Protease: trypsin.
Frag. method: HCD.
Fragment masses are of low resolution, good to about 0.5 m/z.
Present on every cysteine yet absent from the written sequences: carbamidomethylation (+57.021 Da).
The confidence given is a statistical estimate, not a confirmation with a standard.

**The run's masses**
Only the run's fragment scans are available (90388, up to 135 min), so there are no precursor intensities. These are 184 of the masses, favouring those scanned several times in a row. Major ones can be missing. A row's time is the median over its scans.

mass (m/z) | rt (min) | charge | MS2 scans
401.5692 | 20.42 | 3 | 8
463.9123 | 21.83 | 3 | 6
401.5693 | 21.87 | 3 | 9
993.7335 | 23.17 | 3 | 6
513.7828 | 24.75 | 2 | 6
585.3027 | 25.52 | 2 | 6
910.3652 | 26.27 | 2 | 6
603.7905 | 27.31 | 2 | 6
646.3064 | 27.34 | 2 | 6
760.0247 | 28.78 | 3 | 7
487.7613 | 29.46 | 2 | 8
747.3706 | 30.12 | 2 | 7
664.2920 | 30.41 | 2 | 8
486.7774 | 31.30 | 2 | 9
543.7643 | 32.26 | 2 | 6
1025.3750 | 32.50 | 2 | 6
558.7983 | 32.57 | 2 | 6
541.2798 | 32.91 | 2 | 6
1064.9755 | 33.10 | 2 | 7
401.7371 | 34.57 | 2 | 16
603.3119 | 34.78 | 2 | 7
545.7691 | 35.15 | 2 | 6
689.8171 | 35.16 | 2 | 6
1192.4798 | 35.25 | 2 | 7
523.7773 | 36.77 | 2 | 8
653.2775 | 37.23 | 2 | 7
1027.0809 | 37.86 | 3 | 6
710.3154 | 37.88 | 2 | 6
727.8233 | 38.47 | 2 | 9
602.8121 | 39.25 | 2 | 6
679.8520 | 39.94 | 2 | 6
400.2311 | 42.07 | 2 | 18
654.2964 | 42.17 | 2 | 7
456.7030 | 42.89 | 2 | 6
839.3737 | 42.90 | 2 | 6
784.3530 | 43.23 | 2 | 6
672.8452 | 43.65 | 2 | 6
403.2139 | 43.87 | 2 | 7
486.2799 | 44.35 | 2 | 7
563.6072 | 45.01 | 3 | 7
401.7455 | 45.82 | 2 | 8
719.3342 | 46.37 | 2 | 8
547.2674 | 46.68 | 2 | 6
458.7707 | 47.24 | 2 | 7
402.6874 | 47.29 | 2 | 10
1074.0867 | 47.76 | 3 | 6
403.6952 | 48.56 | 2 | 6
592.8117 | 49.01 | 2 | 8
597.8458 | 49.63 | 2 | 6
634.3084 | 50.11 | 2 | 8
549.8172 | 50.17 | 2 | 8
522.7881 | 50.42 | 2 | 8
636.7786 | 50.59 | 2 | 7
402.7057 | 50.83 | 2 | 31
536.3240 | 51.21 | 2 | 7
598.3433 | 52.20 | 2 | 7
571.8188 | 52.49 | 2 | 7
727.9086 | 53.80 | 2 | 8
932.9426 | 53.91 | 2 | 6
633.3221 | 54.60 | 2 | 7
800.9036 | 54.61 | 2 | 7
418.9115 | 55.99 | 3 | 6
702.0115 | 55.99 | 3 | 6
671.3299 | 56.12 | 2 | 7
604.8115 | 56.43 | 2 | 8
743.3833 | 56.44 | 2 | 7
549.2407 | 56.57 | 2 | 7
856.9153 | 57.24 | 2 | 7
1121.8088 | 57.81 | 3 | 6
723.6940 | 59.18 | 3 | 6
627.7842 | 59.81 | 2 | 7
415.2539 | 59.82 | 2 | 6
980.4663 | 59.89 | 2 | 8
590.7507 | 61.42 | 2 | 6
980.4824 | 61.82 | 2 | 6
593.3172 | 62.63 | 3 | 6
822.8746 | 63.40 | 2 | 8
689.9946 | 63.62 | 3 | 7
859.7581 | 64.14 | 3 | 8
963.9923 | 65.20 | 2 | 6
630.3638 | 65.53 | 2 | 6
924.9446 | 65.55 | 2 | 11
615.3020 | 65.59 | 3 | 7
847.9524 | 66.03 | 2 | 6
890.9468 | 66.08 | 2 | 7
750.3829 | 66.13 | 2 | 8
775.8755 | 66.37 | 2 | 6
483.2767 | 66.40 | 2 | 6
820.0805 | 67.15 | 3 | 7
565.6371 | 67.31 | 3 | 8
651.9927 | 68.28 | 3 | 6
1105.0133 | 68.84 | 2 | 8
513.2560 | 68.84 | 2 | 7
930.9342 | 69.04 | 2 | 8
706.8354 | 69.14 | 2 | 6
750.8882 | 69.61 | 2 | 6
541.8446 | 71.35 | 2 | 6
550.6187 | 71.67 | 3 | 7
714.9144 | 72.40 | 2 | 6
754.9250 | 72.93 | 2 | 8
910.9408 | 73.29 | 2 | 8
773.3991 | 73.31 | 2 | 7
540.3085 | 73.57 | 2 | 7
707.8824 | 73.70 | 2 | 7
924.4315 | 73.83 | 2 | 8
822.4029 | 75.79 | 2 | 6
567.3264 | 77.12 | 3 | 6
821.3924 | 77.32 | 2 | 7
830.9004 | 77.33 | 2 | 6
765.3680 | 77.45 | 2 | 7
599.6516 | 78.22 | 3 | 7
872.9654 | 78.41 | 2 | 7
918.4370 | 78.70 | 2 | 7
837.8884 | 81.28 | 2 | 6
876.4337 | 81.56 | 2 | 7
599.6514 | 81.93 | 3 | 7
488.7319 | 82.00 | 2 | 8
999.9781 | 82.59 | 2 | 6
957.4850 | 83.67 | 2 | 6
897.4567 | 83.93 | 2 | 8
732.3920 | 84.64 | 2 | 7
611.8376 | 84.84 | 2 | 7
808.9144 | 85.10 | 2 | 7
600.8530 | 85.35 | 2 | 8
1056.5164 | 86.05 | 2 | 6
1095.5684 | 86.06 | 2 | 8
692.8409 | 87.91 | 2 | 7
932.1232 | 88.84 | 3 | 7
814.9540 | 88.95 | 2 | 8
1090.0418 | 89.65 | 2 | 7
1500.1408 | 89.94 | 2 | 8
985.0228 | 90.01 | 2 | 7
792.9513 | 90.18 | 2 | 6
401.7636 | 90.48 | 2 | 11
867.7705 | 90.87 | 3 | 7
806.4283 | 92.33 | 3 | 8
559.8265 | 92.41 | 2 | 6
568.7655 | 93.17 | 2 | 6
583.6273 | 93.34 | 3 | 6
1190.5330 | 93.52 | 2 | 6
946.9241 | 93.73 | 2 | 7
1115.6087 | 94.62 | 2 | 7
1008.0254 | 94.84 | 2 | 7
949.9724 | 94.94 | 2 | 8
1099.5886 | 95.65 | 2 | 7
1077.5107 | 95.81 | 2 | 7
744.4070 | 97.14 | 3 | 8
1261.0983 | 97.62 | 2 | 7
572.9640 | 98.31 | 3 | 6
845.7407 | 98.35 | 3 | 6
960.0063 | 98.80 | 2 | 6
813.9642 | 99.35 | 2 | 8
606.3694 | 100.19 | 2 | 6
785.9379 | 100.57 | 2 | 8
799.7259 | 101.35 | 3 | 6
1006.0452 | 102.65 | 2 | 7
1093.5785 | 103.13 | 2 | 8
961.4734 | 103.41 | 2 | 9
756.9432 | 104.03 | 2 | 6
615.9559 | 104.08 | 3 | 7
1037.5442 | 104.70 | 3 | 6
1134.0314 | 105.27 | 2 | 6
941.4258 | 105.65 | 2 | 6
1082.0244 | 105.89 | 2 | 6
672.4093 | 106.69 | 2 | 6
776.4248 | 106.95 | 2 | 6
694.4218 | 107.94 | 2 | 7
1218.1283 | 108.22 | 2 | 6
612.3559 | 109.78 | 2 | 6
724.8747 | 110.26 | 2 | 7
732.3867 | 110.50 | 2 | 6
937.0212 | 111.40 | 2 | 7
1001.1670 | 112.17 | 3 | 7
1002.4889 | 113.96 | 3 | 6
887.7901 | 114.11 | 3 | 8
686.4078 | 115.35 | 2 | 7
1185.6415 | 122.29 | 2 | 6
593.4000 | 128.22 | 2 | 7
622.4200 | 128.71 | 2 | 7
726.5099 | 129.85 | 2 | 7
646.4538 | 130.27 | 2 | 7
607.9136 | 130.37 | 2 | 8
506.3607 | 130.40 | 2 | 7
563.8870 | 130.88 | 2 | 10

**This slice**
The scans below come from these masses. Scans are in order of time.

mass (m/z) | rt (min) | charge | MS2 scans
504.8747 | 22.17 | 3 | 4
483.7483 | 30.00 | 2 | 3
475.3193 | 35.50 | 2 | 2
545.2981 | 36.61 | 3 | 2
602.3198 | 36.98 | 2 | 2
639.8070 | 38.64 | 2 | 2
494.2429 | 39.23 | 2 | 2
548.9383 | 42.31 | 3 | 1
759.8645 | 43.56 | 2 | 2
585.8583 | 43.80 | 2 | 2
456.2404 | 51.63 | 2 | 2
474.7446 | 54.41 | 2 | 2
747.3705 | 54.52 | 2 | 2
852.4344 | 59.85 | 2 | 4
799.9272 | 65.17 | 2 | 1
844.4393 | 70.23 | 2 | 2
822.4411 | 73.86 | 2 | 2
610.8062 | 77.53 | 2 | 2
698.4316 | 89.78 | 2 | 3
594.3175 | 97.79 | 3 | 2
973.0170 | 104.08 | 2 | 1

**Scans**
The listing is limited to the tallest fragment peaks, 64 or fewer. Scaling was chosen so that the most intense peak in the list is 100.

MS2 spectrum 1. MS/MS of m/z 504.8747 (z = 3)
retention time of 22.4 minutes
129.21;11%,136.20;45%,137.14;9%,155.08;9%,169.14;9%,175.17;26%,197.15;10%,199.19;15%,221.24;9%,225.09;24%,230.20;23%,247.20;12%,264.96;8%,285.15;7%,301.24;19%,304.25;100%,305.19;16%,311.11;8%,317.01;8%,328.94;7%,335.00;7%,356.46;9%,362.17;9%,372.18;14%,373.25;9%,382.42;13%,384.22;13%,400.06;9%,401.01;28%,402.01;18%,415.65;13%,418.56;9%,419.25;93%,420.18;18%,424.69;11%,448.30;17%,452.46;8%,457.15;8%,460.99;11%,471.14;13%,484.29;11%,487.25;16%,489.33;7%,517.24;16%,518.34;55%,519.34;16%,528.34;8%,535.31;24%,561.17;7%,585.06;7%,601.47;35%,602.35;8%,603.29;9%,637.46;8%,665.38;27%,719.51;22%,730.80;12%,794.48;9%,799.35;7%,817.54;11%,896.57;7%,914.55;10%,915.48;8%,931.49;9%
Peak annotations: 304.25 [y2] | 419.25 [y3] | 518.34 [y4] | 136.20 [imm. Y] | 665.38 [y5] | 175.17 [y1] | 535.31 [b4] | 719.51 [b6] | 420.18 [y3 M+1] | 448.30 [b3] | 519.34 [y4 M+1] | 517.24 [b4-H2O] | 424.69 [b7 2+] | 794.48 [y6] | 311.11 [b2] | 489.33 [b8-H2O 2+]
Plausible peptides:
1. YM[Oxidation]HSPSEM[Oxidation]VDER (99%)

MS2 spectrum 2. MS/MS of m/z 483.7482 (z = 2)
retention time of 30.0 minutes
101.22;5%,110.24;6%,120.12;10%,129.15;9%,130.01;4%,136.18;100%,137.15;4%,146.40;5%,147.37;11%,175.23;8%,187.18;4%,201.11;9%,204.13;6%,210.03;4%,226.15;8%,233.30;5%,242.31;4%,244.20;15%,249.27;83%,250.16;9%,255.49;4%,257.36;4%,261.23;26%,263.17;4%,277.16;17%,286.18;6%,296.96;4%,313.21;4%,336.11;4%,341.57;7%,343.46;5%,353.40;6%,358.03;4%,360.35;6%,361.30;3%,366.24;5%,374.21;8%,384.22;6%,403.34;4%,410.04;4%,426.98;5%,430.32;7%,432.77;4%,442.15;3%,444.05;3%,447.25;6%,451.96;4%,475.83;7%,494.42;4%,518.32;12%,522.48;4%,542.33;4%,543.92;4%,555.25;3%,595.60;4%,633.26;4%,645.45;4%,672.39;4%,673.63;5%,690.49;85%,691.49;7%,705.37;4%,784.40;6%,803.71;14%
Peak annotations: 690.49 [y7] | 249.27 [a2] | 261.23 [y2] | 277.16 [b2] | 244.20 [y2-NH3] | 803.71 [y8] | 518.32 [y5] | 147.37 [y1] | 129.15 [y1-H2O] | 691.49 [y7 M+1] | 430.32 [y4-NH3] | 360.35 [y3] | 672.39 [y7-H2O]
Plausible peptides:
1. YLGDASVNK (99%)

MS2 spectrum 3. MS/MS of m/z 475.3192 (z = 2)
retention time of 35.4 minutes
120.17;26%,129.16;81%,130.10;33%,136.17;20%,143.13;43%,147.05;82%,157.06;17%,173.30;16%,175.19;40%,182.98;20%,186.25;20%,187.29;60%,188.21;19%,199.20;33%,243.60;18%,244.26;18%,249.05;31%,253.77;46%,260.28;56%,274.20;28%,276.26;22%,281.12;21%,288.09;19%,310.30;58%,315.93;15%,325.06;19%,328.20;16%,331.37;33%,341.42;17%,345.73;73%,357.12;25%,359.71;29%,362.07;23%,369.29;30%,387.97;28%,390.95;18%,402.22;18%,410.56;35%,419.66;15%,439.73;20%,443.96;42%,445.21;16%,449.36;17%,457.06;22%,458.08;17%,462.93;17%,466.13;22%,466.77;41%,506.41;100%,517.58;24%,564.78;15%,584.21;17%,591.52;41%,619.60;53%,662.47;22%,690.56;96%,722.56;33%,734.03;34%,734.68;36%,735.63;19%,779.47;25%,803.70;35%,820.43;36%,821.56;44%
Peak annotations: 506.41 [b4] | 690.56 [b6] | 147.05 [y1] | 129.16 [a1 or y1-H2O] | 260.28 [y2] | 619.60 [b5] | 466.77 [prec-H2O 2+] | 803.70 [b7] | 331.37 [y3] | 369.29 [b3] | 341.42 [a3]
Plausible peptides:
1. RVIHIALK (99%)

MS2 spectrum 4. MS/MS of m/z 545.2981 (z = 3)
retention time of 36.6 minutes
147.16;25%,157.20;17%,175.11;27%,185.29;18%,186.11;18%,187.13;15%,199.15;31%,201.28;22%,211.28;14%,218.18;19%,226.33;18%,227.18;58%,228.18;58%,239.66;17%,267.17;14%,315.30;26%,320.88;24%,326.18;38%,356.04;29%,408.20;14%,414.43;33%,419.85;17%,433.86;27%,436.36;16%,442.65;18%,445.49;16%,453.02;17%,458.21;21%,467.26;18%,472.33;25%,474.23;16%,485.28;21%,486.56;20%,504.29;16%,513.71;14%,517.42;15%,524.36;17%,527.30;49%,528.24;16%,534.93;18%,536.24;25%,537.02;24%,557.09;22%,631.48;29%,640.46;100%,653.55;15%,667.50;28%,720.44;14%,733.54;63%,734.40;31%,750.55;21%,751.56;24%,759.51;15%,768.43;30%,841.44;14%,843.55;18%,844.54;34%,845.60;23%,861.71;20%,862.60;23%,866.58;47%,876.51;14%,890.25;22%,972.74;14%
Peak annotations: 640.46 [y6] | 866.58 [y8] | 414.43 [y4] | 768.43 [b8] | 667.50 [b7] | 315.30 [y3] | 147.16 [y1] | 320.88 [y6 2+] | 218.18 [y2]
Plausible peptides:
1. LKEAPGATPEPEVPAK (99%)

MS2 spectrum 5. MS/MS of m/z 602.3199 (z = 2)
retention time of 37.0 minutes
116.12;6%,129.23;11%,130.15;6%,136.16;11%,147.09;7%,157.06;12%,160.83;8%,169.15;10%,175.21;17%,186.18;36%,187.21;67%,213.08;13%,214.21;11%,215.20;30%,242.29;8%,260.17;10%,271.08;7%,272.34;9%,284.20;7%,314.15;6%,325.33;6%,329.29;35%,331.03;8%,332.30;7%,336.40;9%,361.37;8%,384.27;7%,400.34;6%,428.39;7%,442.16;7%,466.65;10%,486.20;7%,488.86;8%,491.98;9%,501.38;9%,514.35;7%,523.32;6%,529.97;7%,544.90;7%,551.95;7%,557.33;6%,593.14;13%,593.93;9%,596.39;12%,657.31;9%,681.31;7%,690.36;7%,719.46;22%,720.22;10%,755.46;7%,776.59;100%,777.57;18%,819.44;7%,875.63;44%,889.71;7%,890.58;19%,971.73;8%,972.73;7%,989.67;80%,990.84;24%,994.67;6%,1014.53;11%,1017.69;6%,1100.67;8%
Peak annotations: 776.59 [y7] | 989.67 [y9] | 187.21 [a2] | 875.63 [y8] | 329.29 [b3] | 215.20 [b2] | 990.84 [y9 M+1] | 719.46 [y6] | 777.57 [y7 M+1] | 175.21 [y1] | 971.73 [y9-H2O] | 514.35 [y4-NH3] | 428.39 [b4] | 384.27 [y3-H2O] | 551.95 [y10 2+] | 400.34 [a4]
Plausible peptides:
1. TLNVGSTEQVR (99%)

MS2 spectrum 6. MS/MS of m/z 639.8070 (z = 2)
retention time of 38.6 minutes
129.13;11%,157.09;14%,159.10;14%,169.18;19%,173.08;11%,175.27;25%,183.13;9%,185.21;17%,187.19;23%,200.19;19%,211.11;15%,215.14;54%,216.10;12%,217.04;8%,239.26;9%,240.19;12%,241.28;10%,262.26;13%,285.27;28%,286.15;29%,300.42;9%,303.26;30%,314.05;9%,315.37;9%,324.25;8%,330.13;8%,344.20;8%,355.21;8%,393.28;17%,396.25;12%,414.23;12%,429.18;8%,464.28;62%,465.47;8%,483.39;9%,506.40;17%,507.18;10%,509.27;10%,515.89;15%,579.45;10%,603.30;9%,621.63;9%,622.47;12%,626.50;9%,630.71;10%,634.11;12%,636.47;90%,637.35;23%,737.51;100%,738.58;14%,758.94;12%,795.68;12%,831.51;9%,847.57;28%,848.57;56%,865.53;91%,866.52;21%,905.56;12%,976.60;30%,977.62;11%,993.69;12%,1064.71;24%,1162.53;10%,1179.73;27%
Peak annotations: 737.51 [y7] | 865.53 [y8] | 636.47 [y6] | 464.28 [y4] | 848.57 [y8-NH3] | 215.14 [b2] | 976.60 [y9-NH3] | 286.15 [b3] | 847.57 [y8-H2O] | 1179.73 [y11] | 175.27 [y1] | 1064.71 [y10] | 187.19 [a2] | 637.35 [y6 M+1] | 866.52 [y8 M+1] | 393.28 [y3] | 738.58 [y7 M+1] | 396.25 [b4-H2O] | 414.23 [b4] | 993.69 [y9] | 977.62 [y9-NH3 M+1] | 579.45 [y5] | 465.47 [y4 M+1]
Plausible peptides:
1. VDAQQTGDAFAR (99%)

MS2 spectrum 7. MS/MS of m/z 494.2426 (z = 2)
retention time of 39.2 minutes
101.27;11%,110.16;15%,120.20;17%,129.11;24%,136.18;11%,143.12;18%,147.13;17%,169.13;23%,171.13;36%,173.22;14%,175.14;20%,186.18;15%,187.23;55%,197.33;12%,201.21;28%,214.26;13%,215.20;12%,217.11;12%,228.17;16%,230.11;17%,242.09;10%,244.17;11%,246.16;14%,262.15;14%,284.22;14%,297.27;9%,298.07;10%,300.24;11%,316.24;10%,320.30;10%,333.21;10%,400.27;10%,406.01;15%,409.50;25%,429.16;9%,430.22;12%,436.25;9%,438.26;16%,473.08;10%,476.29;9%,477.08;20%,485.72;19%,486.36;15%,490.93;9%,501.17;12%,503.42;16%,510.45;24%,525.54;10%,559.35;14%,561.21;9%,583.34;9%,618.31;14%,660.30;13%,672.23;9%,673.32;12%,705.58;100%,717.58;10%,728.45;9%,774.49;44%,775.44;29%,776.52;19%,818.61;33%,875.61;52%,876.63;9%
Peak annotations: 774.49 [y6] | 409.50 [y3] | 510.45 [y4] | 147.13 [y1] | 120.20 [imm. F] | 186.18 [a2] | 262.15 [y2] | 214.26 [b2] | 197.33 [b2-NH3] | 673.32 [y5] | 136.18 [imm. Y] | 297.27 [b3-H2O]
Plausible peptides:
1. VNTYTFDK (99%)

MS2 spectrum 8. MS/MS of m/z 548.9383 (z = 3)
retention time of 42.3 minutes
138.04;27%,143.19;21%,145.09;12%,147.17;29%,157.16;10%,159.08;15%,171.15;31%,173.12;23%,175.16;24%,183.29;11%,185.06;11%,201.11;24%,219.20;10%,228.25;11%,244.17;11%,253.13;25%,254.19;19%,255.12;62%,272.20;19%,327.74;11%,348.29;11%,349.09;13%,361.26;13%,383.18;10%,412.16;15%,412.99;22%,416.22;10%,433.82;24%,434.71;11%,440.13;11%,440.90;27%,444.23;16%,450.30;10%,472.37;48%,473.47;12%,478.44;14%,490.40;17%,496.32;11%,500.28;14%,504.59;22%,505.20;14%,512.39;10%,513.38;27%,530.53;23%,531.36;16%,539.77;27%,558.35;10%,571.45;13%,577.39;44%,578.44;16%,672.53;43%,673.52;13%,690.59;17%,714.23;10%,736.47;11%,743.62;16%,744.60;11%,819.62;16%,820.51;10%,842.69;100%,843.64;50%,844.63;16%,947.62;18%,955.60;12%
Peak annotations: 472.37 [y4-H2O] | 577.39 [y5] | 672.53 [y6-H2O] | 175.16 [y1] | 201.11 [b2-H2O] | 947.62 [y8] | 690.59 [y6] | 490.40 [y4] | 819.62 [y7] | 478.44 [b8 2+] | 361.26 [y3] | 673.52 [y6-H2O M+1] | 955.60 [b8] | 473.47 [y4-H2O M+1] | 219.20 [b2] | 714.23 [y12 2+] | 820.51 [y7 M+1] | 157.16 [y1-H2O]
Plausible peptides:
1. AM[Oxidation]TQHLQEISESVR (99%)

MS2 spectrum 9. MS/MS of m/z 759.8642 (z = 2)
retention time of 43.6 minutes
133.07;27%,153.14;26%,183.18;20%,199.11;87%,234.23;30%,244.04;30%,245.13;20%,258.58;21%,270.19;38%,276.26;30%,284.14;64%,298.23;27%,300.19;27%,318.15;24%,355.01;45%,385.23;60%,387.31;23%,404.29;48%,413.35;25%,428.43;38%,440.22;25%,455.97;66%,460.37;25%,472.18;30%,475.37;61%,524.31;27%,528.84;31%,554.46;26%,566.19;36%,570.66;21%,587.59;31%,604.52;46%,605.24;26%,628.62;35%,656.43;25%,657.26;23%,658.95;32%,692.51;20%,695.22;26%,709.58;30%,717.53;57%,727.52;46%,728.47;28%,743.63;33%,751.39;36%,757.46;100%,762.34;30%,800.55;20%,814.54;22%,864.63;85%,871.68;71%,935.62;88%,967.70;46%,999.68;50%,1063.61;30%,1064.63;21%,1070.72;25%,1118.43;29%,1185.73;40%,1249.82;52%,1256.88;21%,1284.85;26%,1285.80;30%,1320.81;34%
Peak annotations: 935.62 [y9] | 199.11 [b2] | 864.63 [y8] | 475.37 [y5] | 385.23 [b4] | 717.53 [y7] | 1249.82 [y12] | 404.29 [y4] | 604.52 [y6] | 270.19 [b3] | 1320.81 [y13] | 1063.61 [y10] | 276.26 [y2] | 709.58 [y14 2+] | 387.31 [y4-NH3] | 1064.63 [y10 M+1]
Plausible peptides:
1. TPADAQAM[Oxidation]IEAGATR (99%)

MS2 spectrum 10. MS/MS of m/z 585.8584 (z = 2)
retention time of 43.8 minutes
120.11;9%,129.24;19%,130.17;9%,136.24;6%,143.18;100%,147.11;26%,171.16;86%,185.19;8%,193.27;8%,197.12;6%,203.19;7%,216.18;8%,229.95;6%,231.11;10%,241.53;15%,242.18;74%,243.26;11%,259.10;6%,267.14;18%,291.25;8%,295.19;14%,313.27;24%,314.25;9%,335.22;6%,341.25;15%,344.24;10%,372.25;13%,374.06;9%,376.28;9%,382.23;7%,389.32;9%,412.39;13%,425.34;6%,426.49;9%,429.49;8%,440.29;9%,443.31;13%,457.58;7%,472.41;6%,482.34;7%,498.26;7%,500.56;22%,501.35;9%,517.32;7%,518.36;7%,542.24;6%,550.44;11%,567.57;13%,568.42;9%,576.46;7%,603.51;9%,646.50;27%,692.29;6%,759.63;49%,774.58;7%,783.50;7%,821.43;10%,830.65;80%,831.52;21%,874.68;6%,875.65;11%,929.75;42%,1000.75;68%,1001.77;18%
Peak annotations: 143.18 [a2] | 171.16 [b2] | 830.65 [y7] | 242.18 [b3] | 1000.75 [y9] | 759.63 [y6] | 929.75 [y8] | 646.50 [y5] | 147.11 [y1] | 313.27 [a4] | 831.52 [y7 M+1] | 129.24 [y1-H2O] | 1001.77 [y9 M+1] | 341.25 [b4] | 412.39 [b5] | 550.44 [y10 2+] | 783.50 [b8] | 517.32 [y4]
Plausible peptides:
1. AVAVAIEEIKK (99%)

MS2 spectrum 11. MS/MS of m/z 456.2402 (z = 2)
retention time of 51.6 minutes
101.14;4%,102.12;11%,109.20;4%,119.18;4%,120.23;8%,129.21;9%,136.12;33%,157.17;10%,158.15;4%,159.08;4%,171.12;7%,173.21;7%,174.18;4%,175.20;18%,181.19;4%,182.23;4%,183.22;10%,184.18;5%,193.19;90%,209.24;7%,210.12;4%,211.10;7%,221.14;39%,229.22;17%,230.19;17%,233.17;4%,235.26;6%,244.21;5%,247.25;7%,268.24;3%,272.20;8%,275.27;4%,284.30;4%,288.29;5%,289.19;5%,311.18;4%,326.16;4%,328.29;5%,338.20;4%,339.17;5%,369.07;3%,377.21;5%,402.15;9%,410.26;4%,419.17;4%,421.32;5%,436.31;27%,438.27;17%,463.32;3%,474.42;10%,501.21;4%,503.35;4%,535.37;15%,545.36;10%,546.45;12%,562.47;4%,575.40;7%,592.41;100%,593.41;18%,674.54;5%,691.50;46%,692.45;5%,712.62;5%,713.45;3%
Peak annotations: 592.41 [y5] | 193.19 [a2] | 691.50 [y6] | 221.14 [b2] | 136.12 [imm. Y] | 436.31 [y3] | 175.20 [y1] | 593.41 [y5 M+1] | 535.37 [y4] | 157.17 [y1-H2O] | 120.23 [imm. F] | 272.20 [y2-NH3] | 575.40 [y5-NH3] | 377.21 [b4] | 692.45 [y6 M+1] | 289.19 [y2]
Plausible peptides:
1. GYVGVFNR (99%)

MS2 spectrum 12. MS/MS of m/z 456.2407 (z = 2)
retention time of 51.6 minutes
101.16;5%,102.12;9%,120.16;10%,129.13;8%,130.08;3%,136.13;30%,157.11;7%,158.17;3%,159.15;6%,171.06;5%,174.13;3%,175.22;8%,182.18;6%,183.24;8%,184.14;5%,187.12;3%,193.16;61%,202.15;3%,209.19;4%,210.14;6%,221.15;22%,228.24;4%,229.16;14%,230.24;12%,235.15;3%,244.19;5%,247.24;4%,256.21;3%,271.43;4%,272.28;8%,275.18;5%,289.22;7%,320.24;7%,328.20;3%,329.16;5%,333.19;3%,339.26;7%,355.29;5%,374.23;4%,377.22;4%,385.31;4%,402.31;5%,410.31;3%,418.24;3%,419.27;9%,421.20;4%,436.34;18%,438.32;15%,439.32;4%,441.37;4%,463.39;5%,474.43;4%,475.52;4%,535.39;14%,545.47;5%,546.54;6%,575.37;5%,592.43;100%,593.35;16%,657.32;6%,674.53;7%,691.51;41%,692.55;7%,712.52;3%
The same precursor as scan 11 and at about the same time. Shared peaks include scan 11's b2, b4, y1, y2, y3, y4, y5 and y6.
Peak annotations: 592.43 [y5] | 193.16 [a2] | 691.51 [y6] | 136.13 [imm. Y] | 221.15 [b2] | 436.34 [y3] | 593.35 [y5 M+1] | 535.39 [y4] | 120.16 [imm. F] | 419.27 [y3-NH3] | 175.22 [y1] | 272.28 [y2-NH3] | 289.22 [y2] | 320.24 [b3] | 692.55 [y6 M+1] | 575.37 [y5-NH3] | 377.22 [b4]
Plausible peptides:
1. GYVGVFNR (99%)

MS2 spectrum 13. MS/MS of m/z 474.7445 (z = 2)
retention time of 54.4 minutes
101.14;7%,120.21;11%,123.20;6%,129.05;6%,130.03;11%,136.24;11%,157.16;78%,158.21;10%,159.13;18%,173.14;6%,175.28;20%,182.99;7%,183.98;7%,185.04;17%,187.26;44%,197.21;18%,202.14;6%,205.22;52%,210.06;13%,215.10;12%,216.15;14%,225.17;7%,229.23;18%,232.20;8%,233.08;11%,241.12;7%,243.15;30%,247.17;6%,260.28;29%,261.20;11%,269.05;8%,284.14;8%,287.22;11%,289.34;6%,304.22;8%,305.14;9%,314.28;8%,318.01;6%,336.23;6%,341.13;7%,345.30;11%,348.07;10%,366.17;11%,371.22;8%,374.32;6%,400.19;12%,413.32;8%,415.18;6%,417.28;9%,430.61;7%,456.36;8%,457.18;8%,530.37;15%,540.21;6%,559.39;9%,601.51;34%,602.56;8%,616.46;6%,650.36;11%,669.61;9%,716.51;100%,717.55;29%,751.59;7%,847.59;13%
Peak annotations: 716.51 [y6] | 157.16 [y1-H2O] | 205.22 [a2] | 601.51 [y5] | 717.55 [y6 M+1] | 175.28 [y1] | 530.37 [y4] | 847.59 [y7] | 233.08 [b2] | 287.22 [y2-NH3] | 417.28 [y3] | 602.56 [y5 M+1] | 304.22 [y2]
Plausible peptides:
1. TMDALLER (99%)

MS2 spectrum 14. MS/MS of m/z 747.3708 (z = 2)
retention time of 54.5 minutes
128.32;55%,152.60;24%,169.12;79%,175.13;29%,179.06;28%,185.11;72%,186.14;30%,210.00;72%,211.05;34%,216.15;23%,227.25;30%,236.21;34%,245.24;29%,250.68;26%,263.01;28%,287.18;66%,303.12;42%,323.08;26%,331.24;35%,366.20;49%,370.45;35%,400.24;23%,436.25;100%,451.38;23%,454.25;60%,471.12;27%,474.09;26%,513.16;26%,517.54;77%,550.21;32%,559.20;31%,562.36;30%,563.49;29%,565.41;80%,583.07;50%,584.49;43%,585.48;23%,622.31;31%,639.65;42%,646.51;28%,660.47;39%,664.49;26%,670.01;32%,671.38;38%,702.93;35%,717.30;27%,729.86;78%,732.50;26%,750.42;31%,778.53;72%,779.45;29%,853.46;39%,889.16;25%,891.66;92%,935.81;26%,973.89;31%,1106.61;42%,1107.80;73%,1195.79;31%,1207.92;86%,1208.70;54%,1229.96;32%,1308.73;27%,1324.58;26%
Peak annotations: 436.25 [y3] | 891.66 [y7] | 1207.92 [y10] | 565.41 [y4] | 169.12 [b2-NH3] | 778.53 [y6] | 287.18 [b3] | 1106.61 [y9] | 779.45 [y6 M+1] | 175.13 [y1] | 1308.73 [y11] | 664.49 [y5]
Plausible peptides:
1. ANTTTNLNVEFNR (99%)

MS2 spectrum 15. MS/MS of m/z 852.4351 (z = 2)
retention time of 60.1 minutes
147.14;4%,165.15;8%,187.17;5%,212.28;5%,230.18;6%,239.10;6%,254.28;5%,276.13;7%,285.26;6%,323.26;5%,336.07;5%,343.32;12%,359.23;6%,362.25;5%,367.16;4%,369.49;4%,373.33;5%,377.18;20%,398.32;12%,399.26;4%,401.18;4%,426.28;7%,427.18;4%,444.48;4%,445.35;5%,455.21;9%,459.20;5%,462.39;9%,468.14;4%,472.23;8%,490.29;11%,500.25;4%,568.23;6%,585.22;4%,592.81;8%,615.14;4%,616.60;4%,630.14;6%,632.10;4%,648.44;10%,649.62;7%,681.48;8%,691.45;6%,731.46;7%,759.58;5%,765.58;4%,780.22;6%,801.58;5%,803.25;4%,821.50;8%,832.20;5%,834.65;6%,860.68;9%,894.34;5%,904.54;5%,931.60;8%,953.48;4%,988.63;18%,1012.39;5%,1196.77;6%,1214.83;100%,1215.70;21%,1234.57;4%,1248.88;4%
Peak annotations: 1214.83 [y12] | 1215.70 [y12 M+1] | 988.63 [y10] | 343.32 [b4] | 490.29 [b5] | 455.21 [y4-NH3] | 860.68 [y8] | 462.39 [a5] | 472.23 [b5-H2O or y4] | 681.48 [y13 2+] | 931.60 [y9] | 359.23 [y3] | 1196.77 [y12-H2O] | 254.28 [b3-H2O] | 759.58 [y7] | 187.17 [a2]
Plausible peptides:
1. ITGAM[Oxidation]PEGATATDLALR (99%)

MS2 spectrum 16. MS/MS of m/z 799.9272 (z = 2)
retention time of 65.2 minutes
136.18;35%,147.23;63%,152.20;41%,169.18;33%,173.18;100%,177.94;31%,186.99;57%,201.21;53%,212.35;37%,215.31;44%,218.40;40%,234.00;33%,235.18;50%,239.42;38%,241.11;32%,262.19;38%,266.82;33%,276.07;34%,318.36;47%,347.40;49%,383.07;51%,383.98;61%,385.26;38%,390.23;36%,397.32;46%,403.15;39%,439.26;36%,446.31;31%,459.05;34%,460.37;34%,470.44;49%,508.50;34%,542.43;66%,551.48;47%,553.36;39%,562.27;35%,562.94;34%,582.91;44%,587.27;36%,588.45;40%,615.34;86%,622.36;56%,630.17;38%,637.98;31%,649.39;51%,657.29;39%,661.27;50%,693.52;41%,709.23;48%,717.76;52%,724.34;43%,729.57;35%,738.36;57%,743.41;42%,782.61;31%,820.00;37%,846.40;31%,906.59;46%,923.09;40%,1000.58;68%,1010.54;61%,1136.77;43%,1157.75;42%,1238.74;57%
Peak annotations: nothing assigned
Plausible peptides: unknown

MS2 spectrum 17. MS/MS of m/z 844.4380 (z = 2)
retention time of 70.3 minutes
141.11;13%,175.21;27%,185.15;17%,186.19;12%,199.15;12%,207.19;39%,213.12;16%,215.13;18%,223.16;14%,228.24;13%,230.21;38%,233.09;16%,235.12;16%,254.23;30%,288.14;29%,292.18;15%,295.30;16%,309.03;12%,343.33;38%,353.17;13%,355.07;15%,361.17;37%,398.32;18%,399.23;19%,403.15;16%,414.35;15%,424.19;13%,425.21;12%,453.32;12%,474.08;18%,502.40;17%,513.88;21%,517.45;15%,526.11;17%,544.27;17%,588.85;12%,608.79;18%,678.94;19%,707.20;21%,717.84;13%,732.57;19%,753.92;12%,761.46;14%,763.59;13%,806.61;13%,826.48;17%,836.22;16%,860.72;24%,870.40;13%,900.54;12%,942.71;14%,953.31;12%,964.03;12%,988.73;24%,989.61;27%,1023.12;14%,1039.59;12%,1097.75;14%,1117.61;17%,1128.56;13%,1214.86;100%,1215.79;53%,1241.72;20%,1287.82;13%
Against scan 15, the neutral mass is about 15.99 Da lighter. Shared peaks include scan 15's b4, y8, y10 and y12. Moved by the same mass: that scan's b5 to 474.08.
Peak annotations: 1214.86 [y12] | 1215.79 [y12 M+1] | 343.33 [b4] | 254.23 [b3-H2O] | 288.14 [y2] | 175.21 [y1] | 860.72 [y8] | 988.73 [y10] | 474.08 [b5] | 215.13 [b2] | 1117.61 [y11]
Plausible peptides:
1. ITGAMPEGATATDLALR (99%)

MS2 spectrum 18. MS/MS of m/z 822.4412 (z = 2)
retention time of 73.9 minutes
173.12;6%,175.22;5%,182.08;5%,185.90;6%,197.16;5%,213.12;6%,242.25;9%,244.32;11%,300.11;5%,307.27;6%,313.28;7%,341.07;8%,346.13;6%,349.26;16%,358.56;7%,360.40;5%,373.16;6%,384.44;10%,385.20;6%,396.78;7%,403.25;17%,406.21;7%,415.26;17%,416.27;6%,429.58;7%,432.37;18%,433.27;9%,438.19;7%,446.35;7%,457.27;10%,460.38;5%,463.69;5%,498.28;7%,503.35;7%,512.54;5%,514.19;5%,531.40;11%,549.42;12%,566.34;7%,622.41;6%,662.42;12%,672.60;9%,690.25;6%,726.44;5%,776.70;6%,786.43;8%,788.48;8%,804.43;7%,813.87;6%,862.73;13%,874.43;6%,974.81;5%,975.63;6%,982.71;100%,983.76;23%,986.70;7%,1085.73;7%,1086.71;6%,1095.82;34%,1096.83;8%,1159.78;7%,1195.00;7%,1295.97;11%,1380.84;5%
Peak annotations: 982.71 [y9] | 1095.82 [y10] | 983.76 [y9 M+1] | 432.37 [b4-H2O] | 349.26 [b3] | 549.42 [b5] | 662.42 [b6] | 1295.97 [y12] | 531.40 [b5-H2O] | 672.60 [y6] | 1096.83 [y10 M+1] | 786.43 [y7] | 1195.00 [y11] | 175.22 [y1]
Plausible peptides:
1. QGYTVIPVNPSLAER (98%)

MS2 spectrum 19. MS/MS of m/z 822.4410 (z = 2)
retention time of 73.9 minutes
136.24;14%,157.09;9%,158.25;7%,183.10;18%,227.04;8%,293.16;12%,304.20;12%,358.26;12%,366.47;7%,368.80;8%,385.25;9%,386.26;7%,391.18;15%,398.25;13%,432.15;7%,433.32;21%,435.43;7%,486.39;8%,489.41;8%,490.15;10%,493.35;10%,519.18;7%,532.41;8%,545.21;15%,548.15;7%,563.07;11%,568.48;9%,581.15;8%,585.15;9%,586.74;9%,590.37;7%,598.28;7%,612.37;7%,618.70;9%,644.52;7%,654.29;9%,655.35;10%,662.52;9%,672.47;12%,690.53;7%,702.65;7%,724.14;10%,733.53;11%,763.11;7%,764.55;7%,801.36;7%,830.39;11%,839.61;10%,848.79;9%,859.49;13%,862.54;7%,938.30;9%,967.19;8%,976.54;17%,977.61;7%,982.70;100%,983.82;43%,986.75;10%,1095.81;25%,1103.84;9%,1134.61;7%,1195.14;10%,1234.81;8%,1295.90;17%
Same precursor as scan 18 and at about the same time. Recurring here: that scan's b6, y6, y9, y10 and y12.
Peak annotations: 982.70 [y9] | 983.82 [y9 M+1] | 1095.81 [y10] | 433.32 [b4-NH3] | 1295.90 [y12] | 136.24 [imm. Y] | 304.20 [y2] | 672.47 [y6] | 358.26 [y3-NH3] | 662.52 [b6] | 532.41 [b5-NH3] | 598.28 [y11 2+] | 644.52 [b6-H2O]
Plausible peptides:
1. QGYTVIPVNPSLAER (90%)

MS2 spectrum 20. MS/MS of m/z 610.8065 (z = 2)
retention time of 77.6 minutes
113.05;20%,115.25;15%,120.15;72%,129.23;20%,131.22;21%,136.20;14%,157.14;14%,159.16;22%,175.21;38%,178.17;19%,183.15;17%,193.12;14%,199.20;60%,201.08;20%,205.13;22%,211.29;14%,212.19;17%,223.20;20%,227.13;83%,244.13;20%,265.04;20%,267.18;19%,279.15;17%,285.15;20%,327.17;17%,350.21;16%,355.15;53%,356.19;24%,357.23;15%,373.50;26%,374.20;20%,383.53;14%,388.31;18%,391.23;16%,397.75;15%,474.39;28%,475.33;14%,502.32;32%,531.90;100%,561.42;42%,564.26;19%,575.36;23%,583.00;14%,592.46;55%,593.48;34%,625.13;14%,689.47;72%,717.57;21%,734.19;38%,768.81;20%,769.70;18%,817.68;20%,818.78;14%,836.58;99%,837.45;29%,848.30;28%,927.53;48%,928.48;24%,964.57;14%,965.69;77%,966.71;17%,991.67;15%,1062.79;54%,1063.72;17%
Peak annotations: 531.90 [y8 2+] | 836.58 [y6] | 965.69 [y7] | 120.15 [imm. F] | 689.47 [y5] | 1062.79 [y8] | 561.42 [y4] | 175.21 [y1] | 837.45 [y6 M+1] | 474.39 [y3] | 575.36 [y9 2+] | 131.22 [a2] | 1063.72 [y8 M+1] | 966.71 [y7 M+1] | 157.14 [y1-H2O]
Plausible peptides:
1. ASPEFQSWLR (99%)

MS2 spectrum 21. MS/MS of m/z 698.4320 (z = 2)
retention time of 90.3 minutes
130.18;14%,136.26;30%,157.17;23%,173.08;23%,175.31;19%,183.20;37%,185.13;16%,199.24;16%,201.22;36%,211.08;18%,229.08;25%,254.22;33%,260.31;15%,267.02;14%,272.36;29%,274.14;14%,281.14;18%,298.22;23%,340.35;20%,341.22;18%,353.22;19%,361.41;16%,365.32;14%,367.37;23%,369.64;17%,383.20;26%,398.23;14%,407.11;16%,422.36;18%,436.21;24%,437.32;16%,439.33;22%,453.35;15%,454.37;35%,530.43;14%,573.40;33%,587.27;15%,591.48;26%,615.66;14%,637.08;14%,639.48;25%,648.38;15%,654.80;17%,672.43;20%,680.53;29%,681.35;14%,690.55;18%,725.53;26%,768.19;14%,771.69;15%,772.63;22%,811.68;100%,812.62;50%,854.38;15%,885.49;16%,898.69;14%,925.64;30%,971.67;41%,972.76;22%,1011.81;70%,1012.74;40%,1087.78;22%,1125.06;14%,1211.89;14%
Peak annotations: 811.68 [y7] | 1011.81 [y9] | 812.62 [y7 M+1] | 1012.74 [y9 M+1] | 454.37 [b5-H2O or y4-H2O] | 254.22 [b3-H2O] | 272.36 [b3] | 157.17 [a2] | 367.37 [b4-H2O] | 185.13 [b2] | 260.31 [y2] | 1125.06 [y10] | 1211.89 [y11] | 130.18 [y1-NH3]
Plausible peptides:
1. ALSISLPNQVILK (90%)

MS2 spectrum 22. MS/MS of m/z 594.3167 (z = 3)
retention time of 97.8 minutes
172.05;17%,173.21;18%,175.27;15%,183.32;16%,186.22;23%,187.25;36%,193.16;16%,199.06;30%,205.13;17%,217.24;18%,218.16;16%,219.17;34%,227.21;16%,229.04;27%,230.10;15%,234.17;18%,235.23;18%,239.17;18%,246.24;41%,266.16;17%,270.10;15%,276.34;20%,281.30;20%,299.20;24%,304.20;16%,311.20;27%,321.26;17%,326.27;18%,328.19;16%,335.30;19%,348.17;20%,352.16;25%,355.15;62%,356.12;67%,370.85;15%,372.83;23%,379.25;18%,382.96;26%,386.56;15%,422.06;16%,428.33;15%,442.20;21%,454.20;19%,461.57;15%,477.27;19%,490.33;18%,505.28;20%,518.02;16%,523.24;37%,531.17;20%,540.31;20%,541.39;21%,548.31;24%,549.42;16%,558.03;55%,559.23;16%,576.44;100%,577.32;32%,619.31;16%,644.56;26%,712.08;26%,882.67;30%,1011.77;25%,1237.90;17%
Peak annotations: 246.24 [b2 or y2] | 882.67 [y8] | 712.08 [y13 2+] | 644.56 [y6] | 1011.77 [y9] | 442.20 [y8 2+] | 1237.90 [y11] | 175.27 [y1]
Plausible peptides:
1. MNLGQILETHLGEVAR (98%)

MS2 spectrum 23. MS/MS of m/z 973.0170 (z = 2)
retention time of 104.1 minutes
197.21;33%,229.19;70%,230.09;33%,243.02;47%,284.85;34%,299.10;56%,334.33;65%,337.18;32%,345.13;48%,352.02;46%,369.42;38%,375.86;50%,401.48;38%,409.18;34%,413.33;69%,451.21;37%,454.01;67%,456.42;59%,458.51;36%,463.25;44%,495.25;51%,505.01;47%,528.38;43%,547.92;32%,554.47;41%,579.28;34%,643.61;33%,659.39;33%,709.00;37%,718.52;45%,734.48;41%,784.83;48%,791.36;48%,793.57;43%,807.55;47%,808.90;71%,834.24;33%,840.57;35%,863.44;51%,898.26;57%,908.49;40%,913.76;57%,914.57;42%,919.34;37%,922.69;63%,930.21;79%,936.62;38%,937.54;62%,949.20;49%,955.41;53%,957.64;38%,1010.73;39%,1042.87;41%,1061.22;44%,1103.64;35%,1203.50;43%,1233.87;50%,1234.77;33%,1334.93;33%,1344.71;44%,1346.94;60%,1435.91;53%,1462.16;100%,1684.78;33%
Peak annotations: 1346.94 [y13] | 1233.87 [y12] | 1234.77 [y12 M+1]
Plausible peptides:
1. ELGVSIIDGFTPVAVEGNK (40%)
2. EAQAKALNISM[Oxidation]QREIAR (5%)

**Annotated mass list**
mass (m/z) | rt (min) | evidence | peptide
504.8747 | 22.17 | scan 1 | YM[Oxidation]HSPSEM[Oxidation]VDER
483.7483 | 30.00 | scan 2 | YLGDASVNK
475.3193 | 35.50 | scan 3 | RVIHIALK
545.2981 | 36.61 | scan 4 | LKEAPGATPEPEVPAK
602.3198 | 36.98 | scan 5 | TLNVGSTEQVR
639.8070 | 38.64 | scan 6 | VDAQQTGDAFAR
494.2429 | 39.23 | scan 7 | VNTYTFDK
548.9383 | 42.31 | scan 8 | AM[Oxidation]TQHLQEISESVR
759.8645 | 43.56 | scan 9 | TPADAQAM[Oxidation]IEAGATR
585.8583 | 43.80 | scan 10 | AVAVAIEEIKK
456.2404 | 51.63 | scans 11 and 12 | GYVGVFNR
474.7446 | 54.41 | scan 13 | TMDALLER
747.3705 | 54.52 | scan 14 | ANTTTNLNVEFNR
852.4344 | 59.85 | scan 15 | ITGAM[Oxidation]PEGATATDLALR
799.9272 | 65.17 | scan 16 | no label
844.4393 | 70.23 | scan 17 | ITGAMPEGATATDLALR
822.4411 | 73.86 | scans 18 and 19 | QGYTVIPVNPSLAER
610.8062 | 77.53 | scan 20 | ASPEFQSWLR
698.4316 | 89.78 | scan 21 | ALSISLPNQVILK
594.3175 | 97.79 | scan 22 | MNLGQILETHLGEVAR
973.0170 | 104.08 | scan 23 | ELGVSIIDGFTPVAVEGNK (only a guess)